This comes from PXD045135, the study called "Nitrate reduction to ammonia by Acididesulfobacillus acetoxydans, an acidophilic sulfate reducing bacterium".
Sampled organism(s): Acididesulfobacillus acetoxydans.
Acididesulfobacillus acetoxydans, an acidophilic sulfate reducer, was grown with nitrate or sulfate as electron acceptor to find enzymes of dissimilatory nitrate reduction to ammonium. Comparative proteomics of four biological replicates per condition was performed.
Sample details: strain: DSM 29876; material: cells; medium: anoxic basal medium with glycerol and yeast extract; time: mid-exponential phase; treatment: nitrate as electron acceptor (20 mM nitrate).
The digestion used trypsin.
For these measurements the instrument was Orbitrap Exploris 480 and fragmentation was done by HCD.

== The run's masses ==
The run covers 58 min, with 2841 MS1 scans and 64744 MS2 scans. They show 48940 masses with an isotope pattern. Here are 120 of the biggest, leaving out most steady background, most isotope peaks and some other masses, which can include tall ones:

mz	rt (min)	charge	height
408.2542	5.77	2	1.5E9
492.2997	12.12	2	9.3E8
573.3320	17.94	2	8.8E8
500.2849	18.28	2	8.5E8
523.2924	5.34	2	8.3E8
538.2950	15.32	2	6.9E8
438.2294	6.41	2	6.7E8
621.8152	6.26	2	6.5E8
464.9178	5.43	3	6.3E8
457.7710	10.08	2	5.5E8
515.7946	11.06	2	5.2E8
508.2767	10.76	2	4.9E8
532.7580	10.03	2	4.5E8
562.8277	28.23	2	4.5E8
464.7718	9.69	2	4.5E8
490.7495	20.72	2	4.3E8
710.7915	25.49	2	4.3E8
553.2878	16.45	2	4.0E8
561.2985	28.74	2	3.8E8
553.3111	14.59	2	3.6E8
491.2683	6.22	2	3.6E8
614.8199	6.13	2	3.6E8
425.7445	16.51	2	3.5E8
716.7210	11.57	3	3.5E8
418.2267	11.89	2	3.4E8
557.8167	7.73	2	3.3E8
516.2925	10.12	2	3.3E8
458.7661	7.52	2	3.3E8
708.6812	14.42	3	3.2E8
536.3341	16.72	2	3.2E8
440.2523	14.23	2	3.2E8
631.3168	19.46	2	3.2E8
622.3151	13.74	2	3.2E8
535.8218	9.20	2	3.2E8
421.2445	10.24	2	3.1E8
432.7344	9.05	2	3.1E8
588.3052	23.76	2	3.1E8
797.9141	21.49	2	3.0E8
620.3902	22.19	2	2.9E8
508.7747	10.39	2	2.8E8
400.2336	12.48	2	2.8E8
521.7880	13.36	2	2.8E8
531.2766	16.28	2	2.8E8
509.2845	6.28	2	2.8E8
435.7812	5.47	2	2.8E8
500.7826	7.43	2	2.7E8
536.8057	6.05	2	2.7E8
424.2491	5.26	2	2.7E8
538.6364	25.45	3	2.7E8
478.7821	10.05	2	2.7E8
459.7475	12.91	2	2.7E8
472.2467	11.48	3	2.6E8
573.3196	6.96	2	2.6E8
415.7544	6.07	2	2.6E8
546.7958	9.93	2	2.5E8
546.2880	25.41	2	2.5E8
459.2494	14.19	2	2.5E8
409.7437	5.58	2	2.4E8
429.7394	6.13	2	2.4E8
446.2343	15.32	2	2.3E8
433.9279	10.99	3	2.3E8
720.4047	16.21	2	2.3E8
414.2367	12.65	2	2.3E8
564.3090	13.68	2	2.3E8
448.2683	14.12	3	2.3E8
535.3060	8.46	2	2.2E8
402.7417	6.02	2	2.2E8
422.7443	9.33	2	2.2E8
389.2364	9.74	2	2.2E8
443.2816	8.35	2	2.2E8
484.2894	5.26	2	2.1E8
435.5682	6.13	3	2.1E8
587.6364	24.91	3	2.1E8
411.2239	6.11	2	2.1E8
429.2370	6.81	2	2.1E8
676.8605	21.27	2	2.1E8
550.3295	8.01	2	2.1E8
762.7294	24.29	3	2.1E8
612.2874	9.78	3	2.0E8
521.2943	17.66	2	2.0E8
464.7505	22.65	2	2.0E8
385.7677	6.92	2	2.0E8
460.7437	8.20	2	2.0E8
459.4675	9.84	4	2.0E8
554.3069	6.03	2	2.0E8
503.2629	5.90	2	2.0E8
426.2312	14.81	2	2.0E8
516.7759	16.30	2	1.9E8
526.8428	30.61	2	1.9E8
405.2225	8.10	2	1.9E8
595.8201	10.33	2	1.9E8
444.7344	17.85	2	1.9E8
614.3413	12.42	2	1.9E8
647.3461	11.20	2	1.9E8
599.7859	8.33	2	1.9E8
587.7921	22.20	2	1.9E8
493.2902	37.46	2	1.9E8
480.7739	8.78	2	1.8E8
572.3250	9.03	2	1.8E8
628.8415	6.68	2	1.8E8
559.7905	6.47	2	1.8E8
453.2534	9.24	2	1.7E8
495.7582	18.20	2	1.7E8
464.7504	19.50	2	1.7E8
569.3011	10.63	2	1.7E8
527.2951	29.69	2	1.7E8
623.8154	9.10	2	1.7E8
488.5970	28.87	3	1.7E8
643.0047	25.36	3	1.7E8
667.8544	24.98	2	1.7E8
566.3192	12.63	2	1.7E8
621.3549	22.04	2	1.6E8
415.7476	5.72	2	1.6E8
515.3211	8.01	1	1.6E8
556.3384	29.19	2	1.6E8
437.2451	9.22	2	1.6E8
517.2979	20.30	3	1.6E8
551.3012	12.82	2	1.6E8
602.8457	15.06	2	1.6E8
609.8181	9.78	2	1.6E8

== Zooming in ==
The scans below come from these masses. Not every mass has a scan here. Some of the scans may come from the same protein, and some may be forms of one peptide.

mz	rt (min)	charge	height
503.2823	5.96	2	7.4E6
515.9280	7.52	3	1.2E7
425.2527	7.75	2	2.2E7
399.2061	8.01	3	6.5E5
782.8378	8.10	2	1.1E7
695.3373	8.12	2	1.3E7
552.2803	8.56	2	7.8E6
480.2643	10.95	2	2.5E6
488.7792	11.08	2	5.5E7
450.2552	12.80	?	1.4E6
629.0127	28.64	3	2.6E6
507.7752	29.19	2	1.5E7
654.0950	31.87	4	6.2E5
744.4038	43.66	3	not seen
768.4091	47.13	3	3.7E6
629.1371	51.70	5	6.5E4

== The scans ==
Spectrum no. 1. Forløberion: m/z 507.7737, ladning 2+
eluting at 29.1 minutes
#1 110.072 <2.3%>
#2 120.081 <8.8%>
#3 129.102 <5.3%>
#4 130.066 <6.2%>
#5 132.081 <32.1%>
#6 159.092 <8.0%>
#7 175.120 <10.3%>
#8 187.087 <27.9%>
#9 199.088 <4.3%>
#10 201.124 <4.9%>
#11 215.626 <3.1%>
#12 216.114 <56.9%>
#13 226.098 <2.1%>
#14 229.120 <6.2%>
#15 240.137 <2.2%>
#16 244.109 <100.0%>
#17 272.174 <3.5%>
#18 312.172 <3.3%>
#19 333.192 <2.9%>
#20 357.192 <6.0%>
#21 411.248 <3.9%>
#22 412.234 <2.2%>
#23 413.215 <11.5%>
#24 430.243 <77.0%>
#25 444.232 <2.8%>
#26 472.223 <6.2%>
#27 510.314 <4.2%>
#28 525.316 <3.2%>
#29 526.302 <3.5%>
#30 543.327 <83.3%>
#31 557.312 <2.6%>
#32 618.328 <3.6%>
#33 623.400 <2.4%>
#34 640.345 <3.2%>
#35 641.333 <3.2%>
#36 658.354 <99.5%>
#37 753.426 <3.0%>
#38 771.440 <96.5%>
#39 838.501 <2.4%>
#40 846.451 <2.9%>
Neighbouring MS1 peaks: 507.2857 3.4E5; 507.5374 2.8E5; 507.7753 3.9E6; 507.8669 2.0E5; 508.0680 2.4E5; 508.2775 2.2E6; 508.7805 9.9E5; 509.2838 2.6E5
What it could be: {"GWLDLPASR": "99%"}
From: 4Fe4S-binding SPASM domain protein (DEACI_2036, A0A8S0WGU8)
What each peak is:
#1 110.072 <2.3%> "unknown"
#2 120.081 <8.8%> "unknown"
#3 129.102 <5.3%> "unknown"
#4 130.066 <6.2%> "unknown"
#5 132.081 <32.1%> "unknown"
#6 159.092 <8.0%> "immonium W"
#7 175.120 <10.3%> "y1"
#8 187.087 <27.9%> "unknown"
#9 199.088 <4.3%> "unknown"
#10 201.124 <4.9%> "internal-LD-CO"
#11 215.626 <3.1%> "y4²⁺"
#12 216.114 <56.9%> "a2"
#13 226.098 <2.1%> "b2-H2O"
#14 229.120 <6.2%> "internal-LD"
#15 240.137 <2.2%> "unknown"
#16 244.109 <100.0%> "b2"
#17 272.174 <3.5%> "unknown"
#18 312.172 <3.3%> "unknown"
#19 333.192 <2.9%> "y3"
#20 357.192 <6.0%> "b3"
#21 411.248 <3.9%> "unknown"
#22 412.234 <2.2%> "y4-H2O"
#23 413.215 <11.5%> "y4-NH3"
#24 430.243 <77.0%> "y4"
#25 444.232 <2.8%> "unknown"
#26 472.223 <6.2%> "b4"
#27 510.314 <4.2%> "unknown"
#28 525.316 <3.2%> "y5-H2O"
#29 526.302 <3.5%> "y5-NH3"
#30 543.327 <83.3%> "y5"
#31 557.312 <2.6%> "unknown"
#32 618.328 <3.6%> "unknown"
#33 623.400 <2.4%> "unknown"
#34 640.345 <3.2%> "y6-H2O"
#35 641.333 <3.2%> "y6-NH3"
#36 658.354 <99.5%> "y6"
#37 753.426 <3.0%> "y7-H2O"
#38 771.440 <96.5%> "y7"
#39 838.501 <2.4%> "unknown"
#40 846.451 <2.9%> "unknown"

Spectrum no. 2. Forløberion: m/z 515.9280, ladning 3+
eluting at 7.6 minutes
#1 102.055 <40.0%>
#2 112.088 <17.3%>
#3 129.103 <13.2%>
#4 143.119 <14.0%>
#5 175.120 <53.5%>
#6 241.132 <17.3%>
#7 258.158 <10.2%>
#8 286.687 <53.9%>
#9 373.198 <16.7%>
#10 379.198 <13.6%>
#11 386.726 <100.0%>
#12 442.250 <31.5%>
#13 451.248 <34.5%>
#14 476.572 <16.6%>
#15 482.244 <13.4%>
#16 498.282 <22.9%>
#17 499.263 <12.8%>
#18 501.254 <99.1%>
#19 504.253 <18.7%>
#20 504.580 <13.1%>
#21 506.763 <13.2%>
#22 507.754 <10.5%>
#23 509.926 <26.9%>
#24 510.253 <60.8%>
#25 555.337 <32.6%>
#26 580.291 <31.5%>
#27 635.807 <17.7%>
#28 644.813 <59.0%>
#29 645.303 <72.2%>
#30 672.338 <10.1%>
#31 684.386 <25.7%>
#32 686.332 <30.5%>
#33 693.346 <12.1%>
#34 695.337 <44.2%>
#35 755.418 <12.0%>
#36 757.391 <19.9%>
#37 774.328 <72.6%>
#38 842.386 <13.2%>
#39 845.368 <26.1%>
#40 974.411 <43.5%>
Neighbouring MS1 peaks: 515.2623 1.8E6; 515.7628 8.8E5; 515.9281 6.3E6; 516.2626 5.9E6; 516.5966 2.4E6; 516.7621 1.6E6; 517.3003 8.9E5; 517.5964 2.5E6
What it could be: {"TREEEEAELQRR": "99%"}
From: 4Fe4S-binding SPASM domain protein (DEACI_2036, A0A8S0WGU8)
What each peak is:
#1 102.055 <40.0%> "immonium E"
#2 112.088 <17.3%> "immonium R-NH3"
#3 129.103 <13.2%> "unknown"
#4 143.119 <14.0%> "unknown"
#5 175.120 <53.5%> "y1"
#6 241.132 <17.3%> "b2-NH3"
#7 258.158 <10.2%> "b2"
#8 286.687 <53.9%> "y4²⁺"
#9 373.198 <16.7%> "unknown"
#10 379.198 <13.6%> "unknown"
#11 386.726 <100.0%> "y6²⁺"
#12 442.250 <31.5%> "y3-NH3"
#13 451.248 <34.5%> "y7²⁺"
#14 476.572 <16.6%> "unknown"
#15 482.244 <13.4%> "y11³⁺"
#16 498.282 <22.9%> "unknown"
#17 499.263 <12.8%> "unknown"
#18 501.254 <99.1%> "unknown"
#19 504.253 <18.7%> "unknown"
#20 504.580 <13.1%> "unknown"
#21 506.763 <13.2%> "y8-H2O²⁺"
#22 507.754 <10.5%> "unknown"
#23 509.926 <26.9%> "prec-H2O³⁺"
#24 510.253 <60.8%> "prec-NH3³⁺"
#25 555.337 <32.6%> "y4-NH3"
#26 580.291 <31.5%> "y9²⁺"
#27 635.807 <17.7%> "y10-H2O²⁺"
#28 644.813 <59.0%> "y10²⁺"
#29 645.303 <72.2%> "unknown"
#30 672.338 <10.1%> "unknown"
#31 684.386 <25.7%> "y5-NH3"
#32 686.332 <30.5%> "b11²⁺"
#33 693.346 <12.1%> "unknown"
#34 695.337 <44.2%> "unknown"
#35 755.418 <12.0%> "y6-NH3"
#36 757.391 <19.9%> "unknown"
#37 774.328 <72.6%> "b6"
#38 842.386 <13.2%> "unknown"
#39 845.368 <26.1%> "b7"
#40 974.411 <43.5%> "b8"

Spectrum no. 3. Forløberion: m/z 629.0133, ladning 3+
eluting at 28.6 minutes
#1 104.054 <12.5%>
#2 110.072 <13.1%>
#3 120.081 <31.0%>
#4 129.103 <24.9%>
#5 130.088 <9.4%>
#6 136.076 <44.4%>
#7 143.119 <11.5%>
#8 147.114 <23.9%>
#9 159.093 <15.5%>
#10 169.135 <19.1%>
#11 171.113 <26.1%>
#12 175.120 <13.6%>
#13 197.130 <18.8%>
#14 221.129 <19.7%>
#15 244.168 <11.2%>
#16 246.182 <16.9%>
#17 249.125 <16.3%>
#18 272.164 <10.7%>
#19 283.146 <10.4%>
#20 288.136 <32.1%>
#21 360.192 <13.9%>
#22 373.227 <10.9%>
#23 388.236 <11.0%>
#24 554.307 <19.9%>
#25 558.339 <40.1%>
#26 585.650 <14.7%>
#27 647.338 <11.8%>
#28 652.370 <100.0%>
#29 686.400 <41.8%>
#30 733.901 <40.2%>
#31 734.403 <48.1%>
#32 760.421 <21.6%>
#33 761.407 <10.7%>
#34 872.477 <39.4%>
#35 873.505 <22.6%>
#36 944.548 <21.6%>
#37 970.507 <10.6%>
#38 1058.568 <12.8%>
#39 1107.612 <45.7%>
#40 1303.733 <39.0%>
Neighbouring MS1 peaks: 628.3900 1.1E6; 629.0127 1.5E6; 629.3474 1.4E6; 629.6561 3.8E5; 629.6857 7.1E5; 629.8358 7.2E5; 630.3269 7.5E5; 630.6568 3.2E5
What it could be: {"LGTFYPVYALQEKEVK": "99%"}
From: 4Fe4S-binding SPASM domain protein (DEACI_2036, A0A8S0WGU8)
What each peak is:
#1 104.054 <12.5%> "unknown"
#2 110.072 <13.1%> "unknown"
#3 120.081 <31.0%> "immonium F"
#4 129.103 <24.9%> "y1-H2O"
#5 130.088 <9.4%> "y1-NH3"
#6 136.076 <44.4%> "immonium Y"
#7 143.119 <11.5%> "a2"
#8 147.114 <23.9%> "y1"
#9 159.093 <15.5%> "unknown"
#10 169.135 <19.1%> "internal-PV-CO"
#11 171.113 <26.1%> "b2"
#12 175.120 <13.6%> "unknown"
#13 197.130 <18.8%> "internal-PV"
#14 221.129 <19.7%> "internal-TF-CO"
#15 244.168 <11.2%> "a3"
#16 246.182 <16.9%> "y2"
#17 249.125 <16.3%> "internal-TF"
#18 272.164 <10.7%> "b3"
#19 283.146 <10.4%> "unknown"
#20 288.136 <32.1%> "unknown"
#21 360.192 <13.9%> "internal-YPV"
#22 373.227 <10.9%> "unknown"
#23 388.236 <11.0%> "unknown"
#24 554.307 <19.9%> "y9²⁺"
#25 558.339 <40.1%> "unknown"
#26 585.650 <14.7%> "unknown"
#27 647.338 <11.8%> "unknown"
#28 652.370 <100.0%> "y11²⁺"
#29 686.400 <41.8%> "unknown"
#30 733.901 <40.2%> "y12²⁺"
#31 734.403 <48.1%> "y12²⁺+i"
#32 760.421 <21.6%> "y6"
#33 761.407 <10.7%> "unknown"
#34 872.477 <39.4%> "unknown"
#35 873.505 <22.6%> "y7"
#36 944.548 <21.6%> "y8"
#37 970.507 <10.6%> "unknown"
#38 1058.568 <12.8%> "unknown"
#39 1107.612 <45.7%> "y9"
#40 1303.733 <39.0%> "y11"

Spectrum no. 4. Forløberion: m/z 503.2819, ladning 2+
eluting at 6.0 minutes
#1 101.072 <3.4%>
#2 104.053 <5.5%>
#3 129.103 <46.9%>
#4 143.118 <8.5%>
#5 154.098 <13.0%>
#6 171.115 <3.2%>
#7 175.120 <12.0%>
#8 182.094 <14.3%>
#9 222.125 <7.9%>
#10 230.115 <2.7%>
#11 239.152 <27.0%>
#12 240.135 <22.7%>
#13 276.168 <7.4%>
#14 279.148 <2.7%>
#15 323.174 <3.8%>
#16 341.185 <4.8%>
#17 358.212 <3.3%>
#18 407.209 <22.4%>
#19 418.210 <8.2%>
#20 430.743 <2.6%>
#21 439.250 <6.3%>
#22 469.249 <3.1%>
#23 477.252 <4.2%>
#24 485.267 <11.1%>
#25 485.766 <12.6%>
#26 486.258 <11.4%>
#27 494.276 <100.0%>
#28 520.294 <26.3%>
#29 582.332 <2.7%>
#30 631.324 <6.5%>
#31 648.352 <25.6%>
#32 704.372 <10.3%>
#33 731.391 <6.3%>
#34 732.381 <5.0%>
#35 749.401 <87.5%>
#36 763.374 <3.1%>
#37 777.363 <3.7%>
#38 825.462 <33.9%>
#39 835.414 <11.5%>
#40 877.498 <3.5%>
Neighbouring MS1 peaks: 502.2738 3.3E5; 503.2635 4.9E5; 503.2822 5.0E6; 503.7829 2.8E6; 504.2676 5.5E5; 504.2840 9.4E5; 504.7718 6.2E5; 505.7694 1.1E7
What it could be: {"QKTQLMTR": "99%"}
From: 4Fe4S-binding SPASM domain protein (DEACI_2036, A0A8S0WGU8)
What each peak is:
#1 101.072 <3.4%> "a1"
#2 104.053 <5.5%> "immonium M"
#3 129.103 <46.9%> "unknown"
#4 143.118 <8.5%> "unknown"
#5 154.098 <13.0%> "unknown"
#6 171.115 <3.2%> "unknown"
#7 175.120 <12.0%> "y1"
#8 182.094 <14.3%> "unknown"
#9 222.125 <7.9%> "unknown"
#10 230.115 <2.7%> "internal-TQ"
#11 239.152 <27.0%> "b2-H2O"
#12 240.135 <22.7%> "b2-NH3"
#13 276.168 <7.4%> "y2"
#14 279.148 <2.7%> "unknown"
#15 323.174 <3.8%> "unknown"
#16 341.185 <4.8%> "b3-NH3"
#17 358.212 <3.3%> "b3"
#18 407.209 <22.4%> "y3"
#19 418.210 <8.2%> "unknown"
#20 430.743 <2.6%> "y7-NH3²⁺"
#21 439.250 <6.3%> "y7²⁺"
#22 469.249 <3.1%> "unknown"
#23 477.252 <4.2%> "unknown"
#24 485.267 <11.1%> "unknown"
#25 485.766 <12.6%> "unknown"
#26 486.258 <11.4%> "unknown"
#27 494.276 <100.0%> "prec-H2O²⁺"
#28 520.294 <26.3%> "y4"
#29 582.332 <2.7%> "b5-NH3"
#30 631.324 <6.5%> "y5-NH3"
#31 648.352 <25.6%> "y5"
#32 704.372 <10.3%> "unknown"
#33 731.391 <6.3%> "y6-H2O"
#34 732.381 <5.0%> "y6-NH3"
#35 749.401 <87.5%> "y6"
#36 763.374 <3.1%> "unknown"
#37 777.363 <3.7%> "unknown"
#38 825.462 <33.9%> "unknown"
#39 835.414 <11.5%> "unknown"
#40 877.498 <3.5%> "y7"

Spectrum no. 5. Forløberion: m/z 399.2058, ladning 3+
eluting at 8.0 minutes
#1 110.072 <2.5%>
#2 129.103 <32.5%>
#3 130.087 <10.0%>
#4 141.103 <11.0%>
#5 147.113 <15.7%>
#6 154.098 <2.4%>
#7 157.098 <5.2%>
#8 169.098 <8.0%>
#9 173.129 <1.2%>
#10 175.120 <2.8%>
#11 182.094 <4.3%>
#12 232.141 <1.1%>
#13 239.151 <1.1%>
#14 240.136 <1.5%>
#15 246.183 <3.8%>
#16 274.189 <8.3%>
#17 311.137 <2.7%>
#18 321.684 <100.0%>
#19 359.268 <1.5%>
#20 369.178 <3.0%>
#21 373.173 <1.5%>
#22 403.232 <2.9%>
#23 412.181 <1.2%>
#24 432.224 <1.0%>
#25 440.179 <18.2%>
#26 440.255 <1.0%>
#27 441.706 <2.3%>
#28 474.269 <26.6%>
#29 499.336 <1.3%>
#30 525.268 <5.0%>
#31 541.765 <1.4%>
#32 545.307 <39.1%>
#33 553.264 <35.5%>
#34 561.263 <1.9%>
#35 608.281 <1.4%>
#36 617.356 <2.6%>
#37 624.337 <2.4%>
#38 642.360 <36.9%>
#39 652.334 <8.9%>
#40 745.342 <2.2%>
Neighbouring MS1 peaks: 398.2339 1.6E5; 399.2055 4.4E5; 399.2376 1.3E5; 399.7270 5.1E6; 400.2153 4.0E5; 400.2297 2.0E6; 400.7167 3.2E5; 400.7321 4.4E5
What it could be: {"LTVHHFNDGR": "90%"}
From: CoA-substrate-specific enzyme activase domain protein (DEACI_0520, A0A8S0W230)
What each peak is:
#1 110.072 <2.5%> "immonium H"
#2 129.103 <32.5%> "unknown"
#3 130.087 <10.0%> "unknown"
#4 141.103 <11.0%> "unknown"
#5 147.113 <15.7%> "unknown"
#6 154.098 <2.4%> "unknown"
#7 157.098 <5.2%> "unknown"
#8 169.098 <8.0%> "unknown"
#9 173.129 <1.2%> "unknown"
#10 175.120 <2.8%> "y1"
#11 182.094 <4.3%> "unknown"
#12 232.141 <1.1%> "y2"
#13 239.151 <1.1%> "unknown"
#14 240.136 <1.5%> "unknown"
#15 246.183 <3.8%> "unknown"
#16 274.189 <8.3%> "unknown"
#17 311.137 <2.7%> "unknown"
#18 321.684 <100.0%> "unknown"
#19 359.268 <1.5%> "unknown"
#20 369.178 <3.0%> "unknown"
#21 373.173 <1.5%> "y6²⁺"
#22 403.232 <2.9%> "unknown"
#23 412.181 <1.2%> "unknown"
#24 432.224 <1.0%> "unknown"
#25 440.179 <18.2%> "unknown"
#26 440.255 <1.0%> "unknown"
#27 441.706 <2.3%> "y7²⁺"
#28 474.269 <26.6%> "unknown"
#29 499.336 <1.3%> "unknown"
#30 525.268 <5.0%> "unknown"
#31 541.765 <1.4%> "y9²⁺"
#32 545.307 <39.1%> "unknown"
#33 553.264 <35.5%> "unknown"
#34 561.263 <1.9%> "unknown"
#35 608.281 <1.4%> "y5"
#36 617.356 <2.6%> "unknown"
#37 624.337 <2.4%> "unknown"
#38 642.360 <36.9%> "unknown"
#39 652.334 <8.9%> "unknown"
#40 745.342 <2.2%> "y6"

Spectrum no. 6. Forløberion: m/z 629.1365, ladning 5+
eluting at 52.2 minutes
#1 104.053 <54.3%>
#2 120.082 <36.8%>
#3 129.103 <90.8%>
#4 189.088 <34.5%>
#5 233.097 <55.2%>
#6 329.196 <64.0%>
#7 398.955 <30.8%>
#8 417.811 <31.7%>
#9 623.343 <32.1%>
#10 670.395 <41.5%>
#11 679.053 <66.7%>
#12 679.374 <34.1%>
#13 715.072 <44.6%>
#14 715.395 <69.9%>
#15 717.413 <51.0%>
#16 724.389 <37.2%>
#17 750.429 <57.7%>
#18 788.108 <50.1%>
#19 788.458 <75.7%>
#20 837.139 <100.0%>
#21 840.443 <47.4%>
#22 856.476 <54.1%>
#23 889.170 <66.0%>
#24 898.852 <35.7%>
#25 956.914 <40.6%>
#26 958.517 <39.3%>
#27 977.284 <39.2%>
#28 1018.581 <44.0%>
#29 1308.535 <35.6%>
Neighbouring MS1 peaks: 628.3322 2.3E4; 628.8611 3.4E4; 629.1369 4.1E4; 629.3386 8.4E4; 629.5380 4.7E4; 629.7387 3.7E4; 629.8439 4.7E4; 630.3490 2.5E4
What it could be: none found

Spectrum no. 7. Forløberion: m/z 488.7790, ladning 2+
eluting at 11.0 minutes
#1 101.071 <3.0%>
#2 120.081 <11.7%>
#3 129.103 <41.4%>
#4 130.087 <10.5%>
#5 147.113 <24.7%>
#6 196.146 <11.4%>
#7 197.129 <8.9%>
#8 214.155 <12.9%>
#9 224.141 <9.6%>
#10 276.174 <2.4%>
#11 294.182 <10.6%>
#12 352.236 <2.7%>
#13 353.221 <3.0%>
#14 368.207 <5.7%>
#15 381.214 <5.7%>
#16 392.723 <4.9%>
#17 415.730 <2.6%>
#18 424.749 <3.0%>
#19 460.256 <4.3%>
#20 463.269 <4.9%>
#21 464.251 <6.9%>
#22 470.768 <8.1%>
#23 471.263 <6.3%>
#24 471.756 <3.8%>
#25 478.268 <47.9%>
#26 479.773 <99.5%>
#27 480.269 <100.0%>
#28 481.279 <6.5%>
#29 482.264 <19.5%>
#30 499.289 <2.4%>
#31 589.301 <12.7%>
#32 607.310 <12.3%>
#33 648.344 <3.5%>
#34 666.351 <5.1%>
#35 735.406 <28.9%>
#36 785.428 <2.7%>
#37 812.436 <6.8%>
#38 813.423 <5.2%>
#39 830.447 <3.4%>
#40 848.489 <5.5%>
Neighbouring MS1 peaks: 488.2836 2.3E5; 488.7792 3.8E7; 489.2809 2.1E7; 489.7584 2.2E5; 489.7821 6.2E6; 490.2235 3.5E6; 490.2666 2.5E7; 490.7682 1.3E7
What it could be: {"QLKEPSFK": "99%"}
From: Small ribosomal subunit protein uS14 (rpsZ, A0A8S0WLR8)
What each peak is:
#1 101.071 <3.0%> "a1"
#2 120.081 <11.7%> "immonium F"
#3 129.103 <41.4%> "y1-H2O"
#4 130.087 <10.5%> "y1-NH3"
#5 147.113 <24.7%> "y1"
#6 196.146 <11.4%> "unknown"
#7 197.129 <8.9%> "unknown"
#8 214.155 <12.9%> "a2"
#9 224.141 <9.6%> "b2-H2O"
#10 276.174 <2.4%> "y2-H2O"
#11 294.182 <10.6%> "y2"
#12 352.236 <2.7%> "b3-H2O"
#13 353.221 <3.0%> "b3-NH3"
#14 368.207 <5.7%> "y6²⁺"
#15 381.214 <5.7%> "y3"
#16 392.723 <4.9%> "unknown"
#17 415.730 <2.6%> "b7²⁺"
#18 424.749 <3.0%> "y7²⁺"
#19 460.256 <4.3%> "y4-H2O"
#20 463.269 <4.9%> "unknown"
#21 464.251 <6.9%> "unknown"
#22 470.768 <8.1%> "unknown"
#23 471.263 <6.3%> "unknown"
#24 471.756 <3.8%> "unknown"
#25 478.268 <47.9%> "y4"
#26 479.773 <99.5%> "prec-H2O²⁺"
#27 480.269 <100.0%> "prec-NH3²⁺"
#28 481.279 <6.5%> "b4-H2O"
#29 482.264 <19.5%> "b4-NH3"
#30 499.289 <2.4%> "b4"
#31 589.301 <12.7%> "y5-H2O"
#32 607.310 <12.3%> "y5"
#33 648.344 <3.5%> "unknown"
#34 666.351 <5.1%> "b6-NH3"
#35 735.406 <28.9%> "y6"
#36 785.428 <2.7%> "unknown"
#37 812.436 <6.8%> "b7-H2O"
#38 813.423 <5.2%> "b7-NH3"
#39 830.447 <3.4%> "b7"
#40 848.489 <5.5%> "y7"

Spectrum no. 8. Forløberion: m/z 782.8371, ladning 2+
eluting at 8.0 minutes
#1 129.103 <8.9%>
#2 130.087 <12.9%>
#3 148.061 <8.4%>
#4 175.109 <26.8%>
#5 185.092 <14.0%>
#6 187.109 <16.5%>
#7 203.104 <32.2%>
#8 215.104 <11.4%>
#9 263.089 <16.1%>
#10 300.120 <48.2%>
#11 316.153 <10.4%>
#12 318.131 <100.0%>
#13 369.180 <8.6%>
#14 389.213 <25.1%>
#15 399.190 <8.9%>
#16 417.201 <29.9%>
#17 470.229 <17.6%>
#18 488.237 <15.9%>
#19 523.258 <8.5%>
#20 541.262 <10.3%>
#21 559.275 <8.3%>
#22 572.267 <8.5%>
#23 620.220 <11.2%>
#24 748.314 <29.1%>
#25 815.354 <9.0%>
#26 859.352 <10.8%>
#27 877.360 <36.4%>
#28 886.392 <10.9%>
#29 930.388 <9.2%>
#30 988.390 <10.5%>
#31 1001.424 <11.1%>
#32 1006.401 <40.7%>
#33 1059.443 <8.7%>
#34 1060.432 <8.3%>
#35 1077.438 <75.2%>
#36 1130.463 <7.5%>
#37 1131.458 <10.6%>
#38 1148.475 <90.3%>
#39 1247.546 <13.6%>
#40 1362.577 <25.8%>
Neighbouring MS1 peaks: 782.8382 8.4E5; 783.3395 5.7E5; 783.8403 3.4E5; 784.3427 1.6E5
What it could be: {"TTDVAAEEKNGADDE": "99%"}
From: GCN5-related N-acetyltransferase = DSM 18033 (DEACI_0344, A0A8S0W9B5)
What each peak is:
#1 129.103 <8.9%> "unknown"
#2 130.087 <12.9%> "unknown"
#3 148.061 <8.4%> "y1"
#4 175.109 <26.8%> "a2"
#5 185.092 <14.0%> "b2-H2O"
#6 187.109 <16.5%> "internal-DV-CO"
#7 203.104 <32.2%> "b2"
#8 215.104 <11.4%> "internal-DV"
#9 263.089 <16.1%> "y2"
#10 300.120 <48.2%> "b3-H2O"
#11 316.153 <10.4%> "internal-TDV"
#12 318.131 <100.0%> "b3"
#13 369.180 <8.6%> "unknown"
#14 389.213 <25.1%> "unknown"
#15 399.190 <8.9%> "b4-H2O"
#16 417.201 <29.9%> "b4"
#17 470.229 <17.6%> "b5-H2O"
#18 488.237 <15.9%> "b5"
#19 523.258 <8.5%> "unknown"
#20 541.262 <10.3%> "b6-H2O"
#21 559.275 <8.3%> "b6"
#22 572.267 <8.5%> "unknown"
#23 620.220 <11.2%> "y6"
#24 748.314 <29.1%> "y7"
#25 815.354 <9.0%> "unknown"
#26 859.352 <10.8%> "y8-H2O"
#27 877.360 <36.4%> "y8"
#28 886.392 <10.9%> "unknown"
#29 930.388 <9.2%> "unknown"
#30 988.390 <10.5%> "y9-H2O"
#31 1001.424 <11.1%> "unknown"
#32 1006.401 <40.7%> "y9"
#33 1059.443 <8.7%> "unknown"
#34 1060.432 <8.3%> "unknown"
#35 1077.438 <75.2%> "y10"
#36 1130.463 <7.5%> "y11-H2O"
#37 1131.458 <10.6%> "y11-NH3"
#38 1148.475 <90.3%> "y11"
#39 1247.546 <13.6%> "y12"
#40 1362.577 <25.8%> "y13"

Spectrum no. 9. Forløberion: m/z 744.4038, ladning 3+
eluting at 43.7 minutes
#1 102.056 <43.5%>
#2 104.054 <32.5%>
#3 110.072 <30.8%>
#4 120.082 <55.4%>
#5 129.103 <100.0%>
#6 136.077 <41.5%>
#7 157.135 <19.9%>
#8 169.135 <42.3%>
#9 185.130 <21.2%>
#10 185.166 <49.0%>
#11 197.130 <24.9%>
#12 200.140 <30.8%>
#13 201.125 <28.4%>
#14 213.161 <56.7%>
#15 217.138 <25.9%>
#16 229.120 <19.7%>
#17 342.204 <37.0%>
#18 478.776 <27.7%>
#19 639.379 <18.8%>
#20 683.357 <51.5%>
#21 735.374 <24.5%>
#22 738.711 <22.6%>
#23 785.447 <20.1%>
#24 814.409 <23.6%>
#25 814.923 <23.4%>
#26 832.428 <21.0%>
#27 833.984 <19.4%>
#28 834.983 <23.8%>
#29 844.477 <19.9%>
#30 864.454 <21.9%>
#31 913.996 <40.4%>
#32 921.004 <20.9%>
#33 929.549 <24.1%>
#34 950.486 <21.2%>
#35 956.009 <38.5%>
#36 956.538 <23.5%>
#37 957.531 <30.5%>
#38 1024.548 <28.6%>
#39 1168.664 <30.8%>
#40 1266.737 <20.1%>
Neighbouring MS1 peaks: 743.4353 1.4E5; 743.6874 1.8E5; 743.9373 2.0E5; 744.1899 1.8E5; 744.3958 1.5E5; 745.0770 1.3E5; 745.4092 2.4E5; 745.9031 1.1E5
What it could be: no confident match

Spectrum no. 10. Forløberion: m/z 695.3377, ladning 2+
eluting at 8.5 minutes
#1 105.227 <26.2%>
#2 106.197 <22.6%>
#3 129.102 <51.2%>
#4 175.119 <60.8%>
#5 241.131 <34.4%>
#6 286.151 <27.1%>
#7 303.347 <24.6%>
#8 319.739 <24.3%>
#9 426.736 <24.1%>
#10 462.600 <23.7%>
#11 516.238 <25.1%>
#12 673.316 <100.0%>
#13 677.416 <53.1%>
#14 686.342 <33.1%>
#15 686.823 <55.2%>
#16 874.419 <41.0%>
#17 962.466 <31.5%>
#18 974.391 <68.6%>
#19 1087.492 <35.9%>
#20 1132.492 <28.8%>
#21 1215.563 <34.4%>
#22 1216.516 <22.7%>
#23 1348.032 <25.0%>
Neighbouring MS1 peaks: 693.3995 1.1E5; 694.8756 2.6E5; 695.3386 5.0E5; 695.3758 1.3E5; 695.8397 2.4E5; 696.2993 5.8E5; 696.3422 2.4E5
What it could be: {"TREEEEAELQR": "99%"}
From: 4Fe4S-binding SPASM domain protein (DEACI_2036, A0A8S0WGU8)
What each peak is:
#1 105.227 <26.2%> "unknown"
#2 106.197 <22.6%> "unknown"
#3 129.102 <51.2%> "unknown"
#4 175.119 <60.8%> "y1"
#5 241.131 <34.4%> "b2-NH3"
#6 286.151 <27.1%> "y2-NH3"
#7 303.347 <24.6%> "unknown"
#8 319.739 <24.3%> "unknown"
#9 426.736 <24.1%> "unknown"
#10 462.600 <23.7%> "unknown"
#11 516.238 <25.1%> "b4"
#12 673.316 <100.0%> "unknown"
#13 677.416 <53.1%> "unknown"
#14 686.342 <33.1%> "prec-H2O²⁺"
#15 686.823 <55.2%> "prec-NH3²⁺"
#16 874.419 <41.0%> "y7"
#17 962.466 <31.5%> "unknown"
#18 974.391 <68.6%> "b8"
#19 1087.492 <35.9%> "b9"
#20 1132.492 <28.8%> "y9"
#21 1215.563 <34.4%> "b10"
#22 1216.516 <22.7%> "unknown"
#23 1348.032 <25.0%> "unknown"

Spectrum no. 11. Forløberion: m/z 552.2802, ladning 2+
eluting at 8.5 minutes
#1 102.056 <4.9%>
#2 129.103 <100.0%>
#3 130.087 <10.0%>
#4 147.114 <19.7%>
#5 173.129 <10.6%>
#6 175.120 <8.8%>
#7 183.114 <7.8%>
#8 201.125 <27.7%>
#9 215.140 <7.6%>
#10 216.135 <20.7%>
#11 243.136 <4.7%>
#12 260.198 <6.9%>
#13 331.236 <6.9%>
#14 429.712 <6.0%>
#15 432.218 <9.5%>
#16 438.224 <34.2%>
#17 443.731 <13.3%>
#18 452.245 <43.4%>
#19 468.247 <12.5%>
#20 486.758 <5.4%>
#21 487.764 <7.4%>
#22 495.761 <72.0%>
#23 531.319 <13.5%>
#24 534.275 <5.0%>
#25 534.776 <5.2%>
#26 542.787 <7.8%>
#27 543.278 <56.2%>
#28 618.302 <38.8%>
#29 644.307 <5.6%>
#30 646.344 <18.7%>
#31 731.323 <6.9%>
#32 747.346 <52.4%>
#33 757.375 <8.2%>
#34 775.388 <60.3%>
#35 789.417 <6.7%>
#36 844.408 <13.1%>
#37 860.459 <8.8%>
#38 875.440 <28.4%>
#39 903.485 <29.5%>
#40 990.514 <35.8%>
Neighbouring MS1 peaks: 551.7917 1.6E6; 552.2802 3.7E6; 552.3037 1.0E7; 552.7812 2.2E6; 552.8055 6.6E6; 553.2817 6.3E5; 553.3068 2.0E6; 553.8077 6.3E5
What it could be: {"EVKEWQER": "99%"}
From: 4Fe4S-binding SPASM domain protein (DEACI_2036, A0A8S0WGU8)
What each peak is:
#1 102.056 <4.9%> "a1"
#2 129.103 <100.0%> "unknown"
#3 130.087 <10.0%> "unknown"
#4 147.114 <19.7%> "unknown"
#5 173.129 <10.6%> "unknown"
#6 175.120 <8.8%> "y1"
#7 183.114 <7.8%> "unknown"
#8 201.125 <27.7%> "a2"
#9 215.140 <7.6%> "unknown"
#10 216.135 <20.7%> "unknown"
#11 243.136 <4.7%> "unknown"
#12 260.198 <6.9%> "unknown"
#13 331.236 <6.9%> "unknown"
#14 429.712 <6.0%> "y6-NH3²⁺"
#15 432.218 <9.5%> "y3"
#16 438.224 <34.2%> "y6²⁺"
#17 443.731 <13.3%> "unknown"
#18 452.245 <43.4%> "unknown"
#19 468.247 <12.5%> "b4-H2O"
#20 486.758 <5.4%> "unknown"
#21 487.764 <7.4%> "y7²⁺"
#22 495.761 <72.0%> "unknown"
#23 531.319 <13.5%> "unknown"
#24 534.275 <5.0%> "unknown"
#25 534.776 <5.2%> "unknown"
#26 542.787 <7.8%> "unknown"
#27 543.278 <56.2%> "prec-H2O²⁺"
#28 618.302 <38.8%> "y4"
#29 644.307 <5.6%> "unknown"
#30 646.344 <18.7%> "unknown"
#31 731.323 <6.9%> "unknown"
#32 747.346 <52.4%> "y5"
#33 757.375 <8.2%> "unknown"
#34 775.388 <60.3%> "unknown"
#35 789.417 <6.7%> "unknown"
#36 844.408 <13.1%> "unknown"
#37 860.459 <8.8%> "unknown"
#38 875.440 <28.4%> "y6"
#39 903.485 <29.5%> "unknown"
#40 990.514 <35.8%> "unknown"

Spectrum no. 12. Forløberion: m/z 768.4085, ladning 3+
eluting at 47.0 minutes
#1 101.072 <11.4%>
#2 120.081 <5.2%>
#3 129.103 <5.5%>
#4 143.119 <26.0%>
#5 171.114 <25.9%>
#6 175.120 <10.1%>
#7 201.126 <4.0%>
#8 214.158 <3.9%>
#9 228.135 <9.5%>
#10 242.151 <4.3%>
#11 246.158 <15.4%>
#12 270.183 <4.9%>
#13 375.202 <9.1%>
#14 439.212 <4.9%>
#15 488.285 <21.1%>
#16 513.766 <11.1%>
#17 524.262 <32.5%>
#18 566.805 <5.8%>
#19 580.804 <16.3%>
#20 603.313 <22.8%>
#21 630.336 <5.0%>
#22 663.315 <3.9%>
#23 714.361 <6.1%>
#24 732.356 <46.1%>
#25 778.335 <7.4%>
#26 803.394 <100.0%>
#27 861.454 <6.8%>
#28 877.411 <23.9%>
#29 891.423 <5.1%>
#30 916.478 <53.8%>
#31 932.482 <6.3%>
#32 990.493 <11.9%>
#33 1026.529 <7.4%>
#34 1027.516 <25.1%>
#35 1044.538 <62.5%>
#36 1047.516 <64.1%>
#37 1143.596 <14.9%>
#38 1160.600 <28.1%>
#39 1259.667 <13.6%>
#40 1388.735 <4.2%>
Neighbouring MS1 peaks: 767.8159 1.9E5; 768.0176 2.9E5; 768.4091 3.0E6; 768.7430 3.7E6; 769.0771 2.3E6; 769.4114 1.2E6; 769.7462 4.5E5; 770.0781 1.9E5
What it could be: {"AVVDKSNFADLVQLAEDLEAR": "99%"}
From: 4Fe4S-binding SPASM domain protein (DEACI_2036, A0A8S0WGU8)
What each peak is:
#1 101.072 <11.4%> "immonium Q"
#2 120.081 <5.2%> "immonium F"
#3 129.103 <5.5%> "unknown"
#4 143.119 <26.0%> "a2"
#5 171.114 <25.9%> "b2"
#6 175.120 <10.1%> "y1"
#7 201.126 <4.0%> "unknown"
#8 214.158 <3.9%> "internal-QL-CO"
#9 228.135 <9.5%> "internal-VQ"
#10 242.151 <4.3%> "internal-QL"
#11 246.158 <15.4%> "y2"
#12 270.183 <4.9%> "b3"
#13 375.202 <9.1%> "y3"
#14 439.212 <4.9%> "unknown"
#15 488.285 <21.1%> "y4"
#16 513.766 <11.1%> "y9-H2O²⁺"
#17 524.262 <32.5%> "b10²⁺"
#18 566.805 <5.8%> "unknown"
#19 580.804 <16.3%> "b11²⁺"
#20 603.313 <22.8%> "y5"
#21 630.336 <5.0%> "b12²⁺"
#22 663.315 <3.9%> "unknown"
#23 714.361 <6.1%> "unknown"
#24 732.356 <46.1%> "y6"
#25 778.335 <7.4%> "unknown"
#26 803.394 <100.0%> "y7"
#27 861.454 <6.8%> "b8"
#28 877.411 <23.9%> "unknown"
#29 891.423 <5.1%> "unknown"
#30 916.478 <53.8%> "y8"
#31 932.482 <6.3%> "b9"
#32 990.493 <11.9%> "unknown"
#33 1026.529 <7.4%> "y9-H2O"
#34 1027.516 <25.1%> "y9-NH3"
#35 1044.538 <62.5%> "y9"
#36 1047.516 <64.1%> "b10"
#37 1143.596 <14.9%> "unknown"
#38 1160.600 <28.1%> "b11"
#39 1259.667 <13.6%> "b12"
#40 1388.735 <4.2%> "unknown"

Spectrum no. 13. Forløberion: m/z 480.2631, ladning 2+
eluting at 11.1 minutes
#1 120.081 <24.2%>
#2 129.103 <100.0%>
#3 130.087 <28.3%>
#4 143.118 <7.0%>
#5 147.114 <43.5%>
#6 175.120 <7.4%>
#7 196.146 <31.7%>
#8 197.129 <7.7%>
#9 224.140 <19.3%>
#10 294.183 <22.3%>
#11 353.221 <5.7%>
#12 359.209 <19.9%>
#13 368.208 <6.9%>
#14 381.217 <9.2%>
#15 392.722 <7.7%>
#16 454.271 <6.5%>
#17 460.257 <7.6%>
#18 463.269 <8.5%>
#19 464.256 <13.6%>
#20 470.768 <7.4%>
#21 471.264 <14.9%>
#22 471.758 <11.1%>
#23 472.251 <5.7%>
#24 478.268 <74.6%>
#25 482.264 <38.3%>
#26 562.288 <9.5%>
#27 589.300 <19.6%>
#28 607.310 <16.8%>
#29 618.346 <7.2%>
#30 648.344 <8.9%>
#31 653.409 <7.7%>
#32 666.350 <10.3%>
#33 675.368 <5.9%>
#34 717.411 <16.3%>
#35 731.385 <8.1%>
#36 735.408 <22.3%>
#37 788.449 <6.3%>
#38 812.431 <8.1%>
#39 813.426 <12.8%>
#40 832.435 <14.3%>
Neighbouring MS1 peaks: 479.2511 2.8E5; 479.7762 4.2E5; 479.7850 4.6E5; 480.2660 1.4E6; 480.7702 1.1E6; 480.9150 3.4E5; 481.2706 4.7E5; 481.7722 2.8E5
Against scan 7, this peptide measures about 17.03 Da lighter. The peaks in common include that scan's y1, y2, y3, y4, y5, y6 and y6²⁺. Moved by the same mass: scan 7's b4 to 482.26, b7 to 813.43.
What it could be: {"(pyro)-QLKEPSFK": "90%"}
From: Small ribosomal subunit protein uS14 (rpsZ, A0A8S0WLR8)
What each peak is:
#1 120.081 <24.2%> "immonium F"
#2 129.103 <100.0%> "y1-H2O"
#3 130.087 <28.3%> "y1-NH3"
#4 143.118 <7.0%> "unknown"
#5 147.114 <43.5%> "y1"
#6 175.120 <7.4%> "unknown"
#7 196.146 <31.7%> "unknown"
#8 197.129 <7.7%> "a2"
#9 224.140 <19.3%> "unknown"
#10 294.183 <22.3%> "y2"
#11 353.221 <5.7%> "b3"
#12 359.209 <19.9%> "unknown"
#13 368.208 <6.9%> "y6²⁺"
#14 381.217 <9.2%> "y3"
#15 392.722 <7.7%> "unknown"
#16 454.271 <6.5%> "a4"
#17 460.257 <7.6%> "y4-H2O"
#18 463.269 <8.5%> "unknown"
#19 464.256 <13.6%> "b4-H2O"
#20 470.768 <7.4%> "unknown"
#21 471.264 <14.9%> "prec-H2O²⁺"
#22 471.758 <11.1%> "unknown"
#23 472.251 <5.7%> "unknown"
#24 478.268 <74.6%> "y4"
#25 482.264 <38.3%> "b4"
#26 562.288 <9.5%> "b5-NH3"
#27 589.300 <19.6%> "y5-H2O"
#28 607.310 <16.8%> "y5"
#29 618.346 <7.2%> "unknown"
#30 648.344 <8.9%> "b6-H2O"
#31 653.409 <7.7%> "unknown"
#32 666.350 <10.3%> "b6"
#33 675.368 <5.9%> "unknown"
#34 717.411 <16.3%> "unknown"
#35 731.385 <8.1%> "unknown"
#36 735.408 <22.3%> "y6"
#37 788.449 <6.3%> "unknown"
#38 812.431 <8.1%> "unknown"
#39 813.426 <12.8%> "b7"
#40 832.435 <14.3%> "unknown"

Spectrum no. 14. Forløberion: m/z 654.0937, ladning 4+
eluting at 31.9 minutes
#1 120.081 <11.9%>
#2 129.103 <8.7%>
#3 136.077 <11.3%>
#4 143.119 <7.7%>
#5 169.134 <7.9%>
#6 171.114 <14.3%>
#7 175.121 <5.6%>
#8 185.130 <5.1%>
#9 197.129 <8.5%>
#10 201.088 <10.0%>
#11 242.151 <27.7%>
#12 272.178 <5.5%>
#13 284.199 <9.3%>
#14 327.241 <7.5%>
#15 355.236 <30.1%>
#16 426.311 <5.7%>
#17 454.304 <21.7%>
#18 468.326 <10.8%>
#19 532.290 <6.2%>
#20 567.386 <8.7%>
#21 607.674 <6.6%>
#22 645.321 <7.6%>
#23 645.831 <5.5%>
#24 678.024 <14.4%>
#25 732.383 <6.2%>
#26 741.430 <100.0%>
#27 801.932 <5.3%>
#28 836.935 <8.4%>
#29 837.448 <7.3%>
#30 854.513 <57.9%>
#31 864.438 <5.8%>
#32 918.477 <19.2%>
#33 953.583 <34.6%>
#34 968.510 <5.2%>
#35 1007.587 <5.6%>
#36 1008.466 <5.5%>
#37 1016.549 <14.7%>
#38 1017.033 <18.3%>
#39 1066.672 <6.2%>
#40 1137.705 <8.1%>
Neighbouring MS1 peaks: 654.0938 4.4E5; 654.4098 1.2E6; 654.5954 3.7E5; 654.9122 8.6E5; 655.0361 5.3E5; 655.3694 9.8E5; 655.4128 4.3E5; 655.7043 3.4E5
Compared with scan 3, the neutral mass is about 728.33 Da heavier. Shared peaks include that scan's b2. Shifted by that mass, divided by the ion's charge: that scan's y9²⁺ to 918.48 (y14²⁺ here), y11²⁺ to 1016.55 (y16²⁺ here).
What it could be: {"LGTFYPVYALQEKEVKEWQER": "90%"}
From: 4Fe4S-binding SPASM domain protein (DEACI_2036, A0A8S0WGU8)
What each peak is:
#1 120.081 <11.9%> "immonium F"
#2 129.103 <8.7%> "unknown"
#3 136.077 <11.3%> "immonium Y"
#4 143.119 <7.7%> "a2"
#5 169.134 <7.9%> "unknown"
#6 171.114 <14.3%> "b2"
#7 175.121 <5.6%> "y1"
#8 185.130 <5.1%> "unknown"
#9 197.129 <8.5%> "unknown"
#10 201.088 <10.0%> "unknown"
#11 242.151 <27.7%> "unknown"
#12 272.178 <5.5%> "unknown"
#13 284.199 <9.3%> "unknown"
#14 327.241 <7.5%> "unknown"
#15 355.236 <30.1%> "unknown"
#16 426.311 <5.7%> "unknown"
#17 454.304 <21.7%> "unknown"
#18 468.326 <10.8%> "unknown"
#19 532.290 <6.2%> "unknown"
#20 567.386 <8.7%> "unknown"
#21 607.674 <6.6%> "unknown"
#22 645.321 <7.6%> "unknown"
#23 645.831 <5.5%> "unknown"
#24 678.024 <14.4%> "y16³⁺"
#25 732.383 <6.2%> "y17³⁺"
#26 741.430 <100.0%> "unknown"
#27 801.932 <5.3%> "unknown"
#28 836.935 <8.4%> "y13²⁺"
#29 837.448 <7.3%> "unknown"
#30 854.513 <57.9%> "unknown"
#31 864.438 <5.8%> "unknown"
#32 918.477 <19.2%> "y14²⁺"
#33 953.583 <34.6%> "unknown"
#34 968.510 <5.2%> "unknown"
#35 1007.587 <5.6%> "unknown"
#36 1008.466 <5.5%> "unknown"
#37 1016.549 <14.7%> "y16²⁺"
#38 1017.033 <18.3%> "unknown"
#39 1066.672 <6.2%> "unknown"
#40 1137.705 <8.1%> "unknown"

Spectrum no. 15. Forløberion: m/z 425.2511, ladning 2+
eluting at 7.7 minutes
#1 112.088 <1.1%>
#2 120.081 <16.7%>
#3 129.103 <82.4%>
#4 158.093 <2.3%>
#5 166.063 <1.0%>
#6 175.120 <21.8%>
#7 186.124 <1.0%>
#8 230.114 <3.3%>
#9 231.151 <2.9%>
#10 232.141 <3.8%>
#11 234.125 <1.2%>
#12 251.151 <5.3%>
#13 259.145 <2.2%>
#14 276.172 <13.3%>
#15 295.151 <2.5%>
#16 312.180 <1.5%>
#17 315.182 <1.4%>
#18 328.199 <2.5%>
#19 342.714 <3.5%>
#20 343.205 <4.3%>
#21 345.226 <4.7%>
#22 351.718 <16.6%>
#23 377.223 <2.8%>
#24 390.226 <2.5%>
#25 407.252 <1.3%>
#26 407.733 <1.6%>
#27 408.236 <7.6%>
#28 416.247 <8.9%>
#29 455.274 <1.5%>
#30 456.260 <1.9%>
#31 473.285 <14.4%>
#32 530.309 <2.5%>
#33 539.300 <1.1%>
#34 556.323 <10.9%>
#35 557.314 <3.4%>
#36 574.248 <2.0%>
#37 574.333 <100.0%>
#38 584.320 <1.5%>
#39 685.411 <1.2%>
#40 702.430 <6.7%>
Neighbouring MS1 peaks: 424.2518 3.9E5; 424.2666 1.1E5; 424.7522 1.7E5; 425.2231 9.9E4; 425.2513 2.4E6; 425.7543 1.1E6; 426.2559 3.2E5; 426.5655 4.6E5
What it could be: {"FKTQIGR": "99%"}
From: 4Fe4S-binding SPASM domain protein (DEACI_2036, A0A8S0WGU8)
What each peak is:
#1 112.088 <1.1%> "immonium R-NH3"
#2 120.081 <16.7%> "immonium F"
#3 129.103 <82.4%> "unknown"
#4 158.093 <2.3%> "y1-NH3"
#5 166.063 <1.0%> "unknown"
#6 175.120 <21.8%> "y1"
#7 186.124 <1.0%> "unknown"
#8 230.114 <3.3%> "internal-TQ"
#9 231.151 <2.9%> "unknown"
#10 232.141 <3.8%> "y2"
#11 234.125 <1.2%> "unknown"
#12 251.151 <5.3%> "unknown"
#13 259.145 <2.2%> "b2-NH3"
#14 276.172 <13.3%> "b2"
#15 295.151 <2.5%> "unknown"
#16 312.180 <1.5%> "unknown"
#17 315.182 <1.4%> "unknown"
#18 328.199 <2.5%> "y3-NH3"
#19 342.714 <3.5%> "y6-H2O²⁺"
#20 343.205 <4.3%> "y6-NH3²⁺"
#21 345.226 <4.7%> "y3"
#22 351.718 <16.6%> "y6²⁺"
#23 377.223 <2.8%> "b3"
#24 390.226 <2.5%> "unknown"
#25 407.252 <1.3%> "unknown"
#26 407.733 <1.6%> "unknown"
#27 408.236 <7.6%> "unknown"
#28 416.247 <8.9%> "prec-H2O²⁺"
#29 455.274 <1.5%> "y4-H2O"
#30 456.260 <1.9%> "y4-NH3"
#31 473.285 <14.4%> "y4"
#32 530.309 <2.5%> "unknown"
#33 539.300 <1.1%> "unknown"
#34 556.323 <10.9%> "y5-H2O"
#35 557.314 <3.4%> "unknown"
#36 574.248 <2.0%> "unknown"
#37 574.333 <100.0%> "y5"
#38 584.320 <1.5%> "unknown"
#39 685.411 <1.2%> "unknown"
#40 702.430 <6.7%> "y6"

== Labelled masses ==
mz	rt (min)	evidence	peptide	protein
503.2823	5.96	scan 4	QKTQLMTR	4Fe4S-binding SPASM domain protein (A0A8S0WGU8)
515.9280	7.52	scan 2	TREEEEAELQRR	4Fe4S-binding SPASM domain protein (A0A8S0WGU8)
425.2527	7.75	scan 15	FKTQIGR	4Fe4S-binding SPASM domain protein (A0A8S0WGU8)
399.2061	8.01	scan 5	LTVHHFNDGR	CoA-substrate-specific enzyme activase domain protein (A0A8S0W230)
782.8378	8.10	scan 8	TTDVAAEEKNGADDE	GCN5-related N-acetyltransferase = DSM 18033 (A0A8S0W9B5)
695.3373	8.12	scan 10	TREEEEAELQR	4Fe4S-binding SPASM domain protein (A0A8S0WGU8)
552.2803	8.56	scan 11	EVKEWQER	4Fe4S-binding SPASM domain protein (A0A8S0WGU8)
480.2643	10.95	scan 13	(pyro)-QLKEPSFK	rpsZ
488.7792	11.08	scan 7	QLKEPSFK	rpsZ
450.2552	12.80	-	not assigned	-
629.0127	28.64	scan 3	LGTFYPVYALQEKEVK	4Fe4S-binding SPASM domain protein (A0A8S0WGU8)
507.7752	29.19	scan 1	GWLDLPASR	4Fe4S-binding SPASM domain protein (A0A8S0WGU8)
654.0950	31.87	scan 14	LGTFYPVYALQEKEVKEWQER	4Fe4S-binding SPASM domain protein (A0A8S0WGU8)
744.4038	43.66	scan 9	not assigned	-
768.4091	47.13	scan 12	AVVDKSNFADLVQLAEDLEAR	4Fe4S-binding SPASM domain protein (A0A8S0WGU8)
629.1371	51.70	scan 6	not assigned	-

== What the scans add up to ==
- Scans 1, 2, 3, 4, 10, 11, 12, 14 and 15: 9 peptides of 4Fe4S-binding SPASM domain protein (DEACI_2036, A0A8S0WGU8). These scans cover residues 68-79, 116-123, 245-281 and 372-392 of its 452 residues.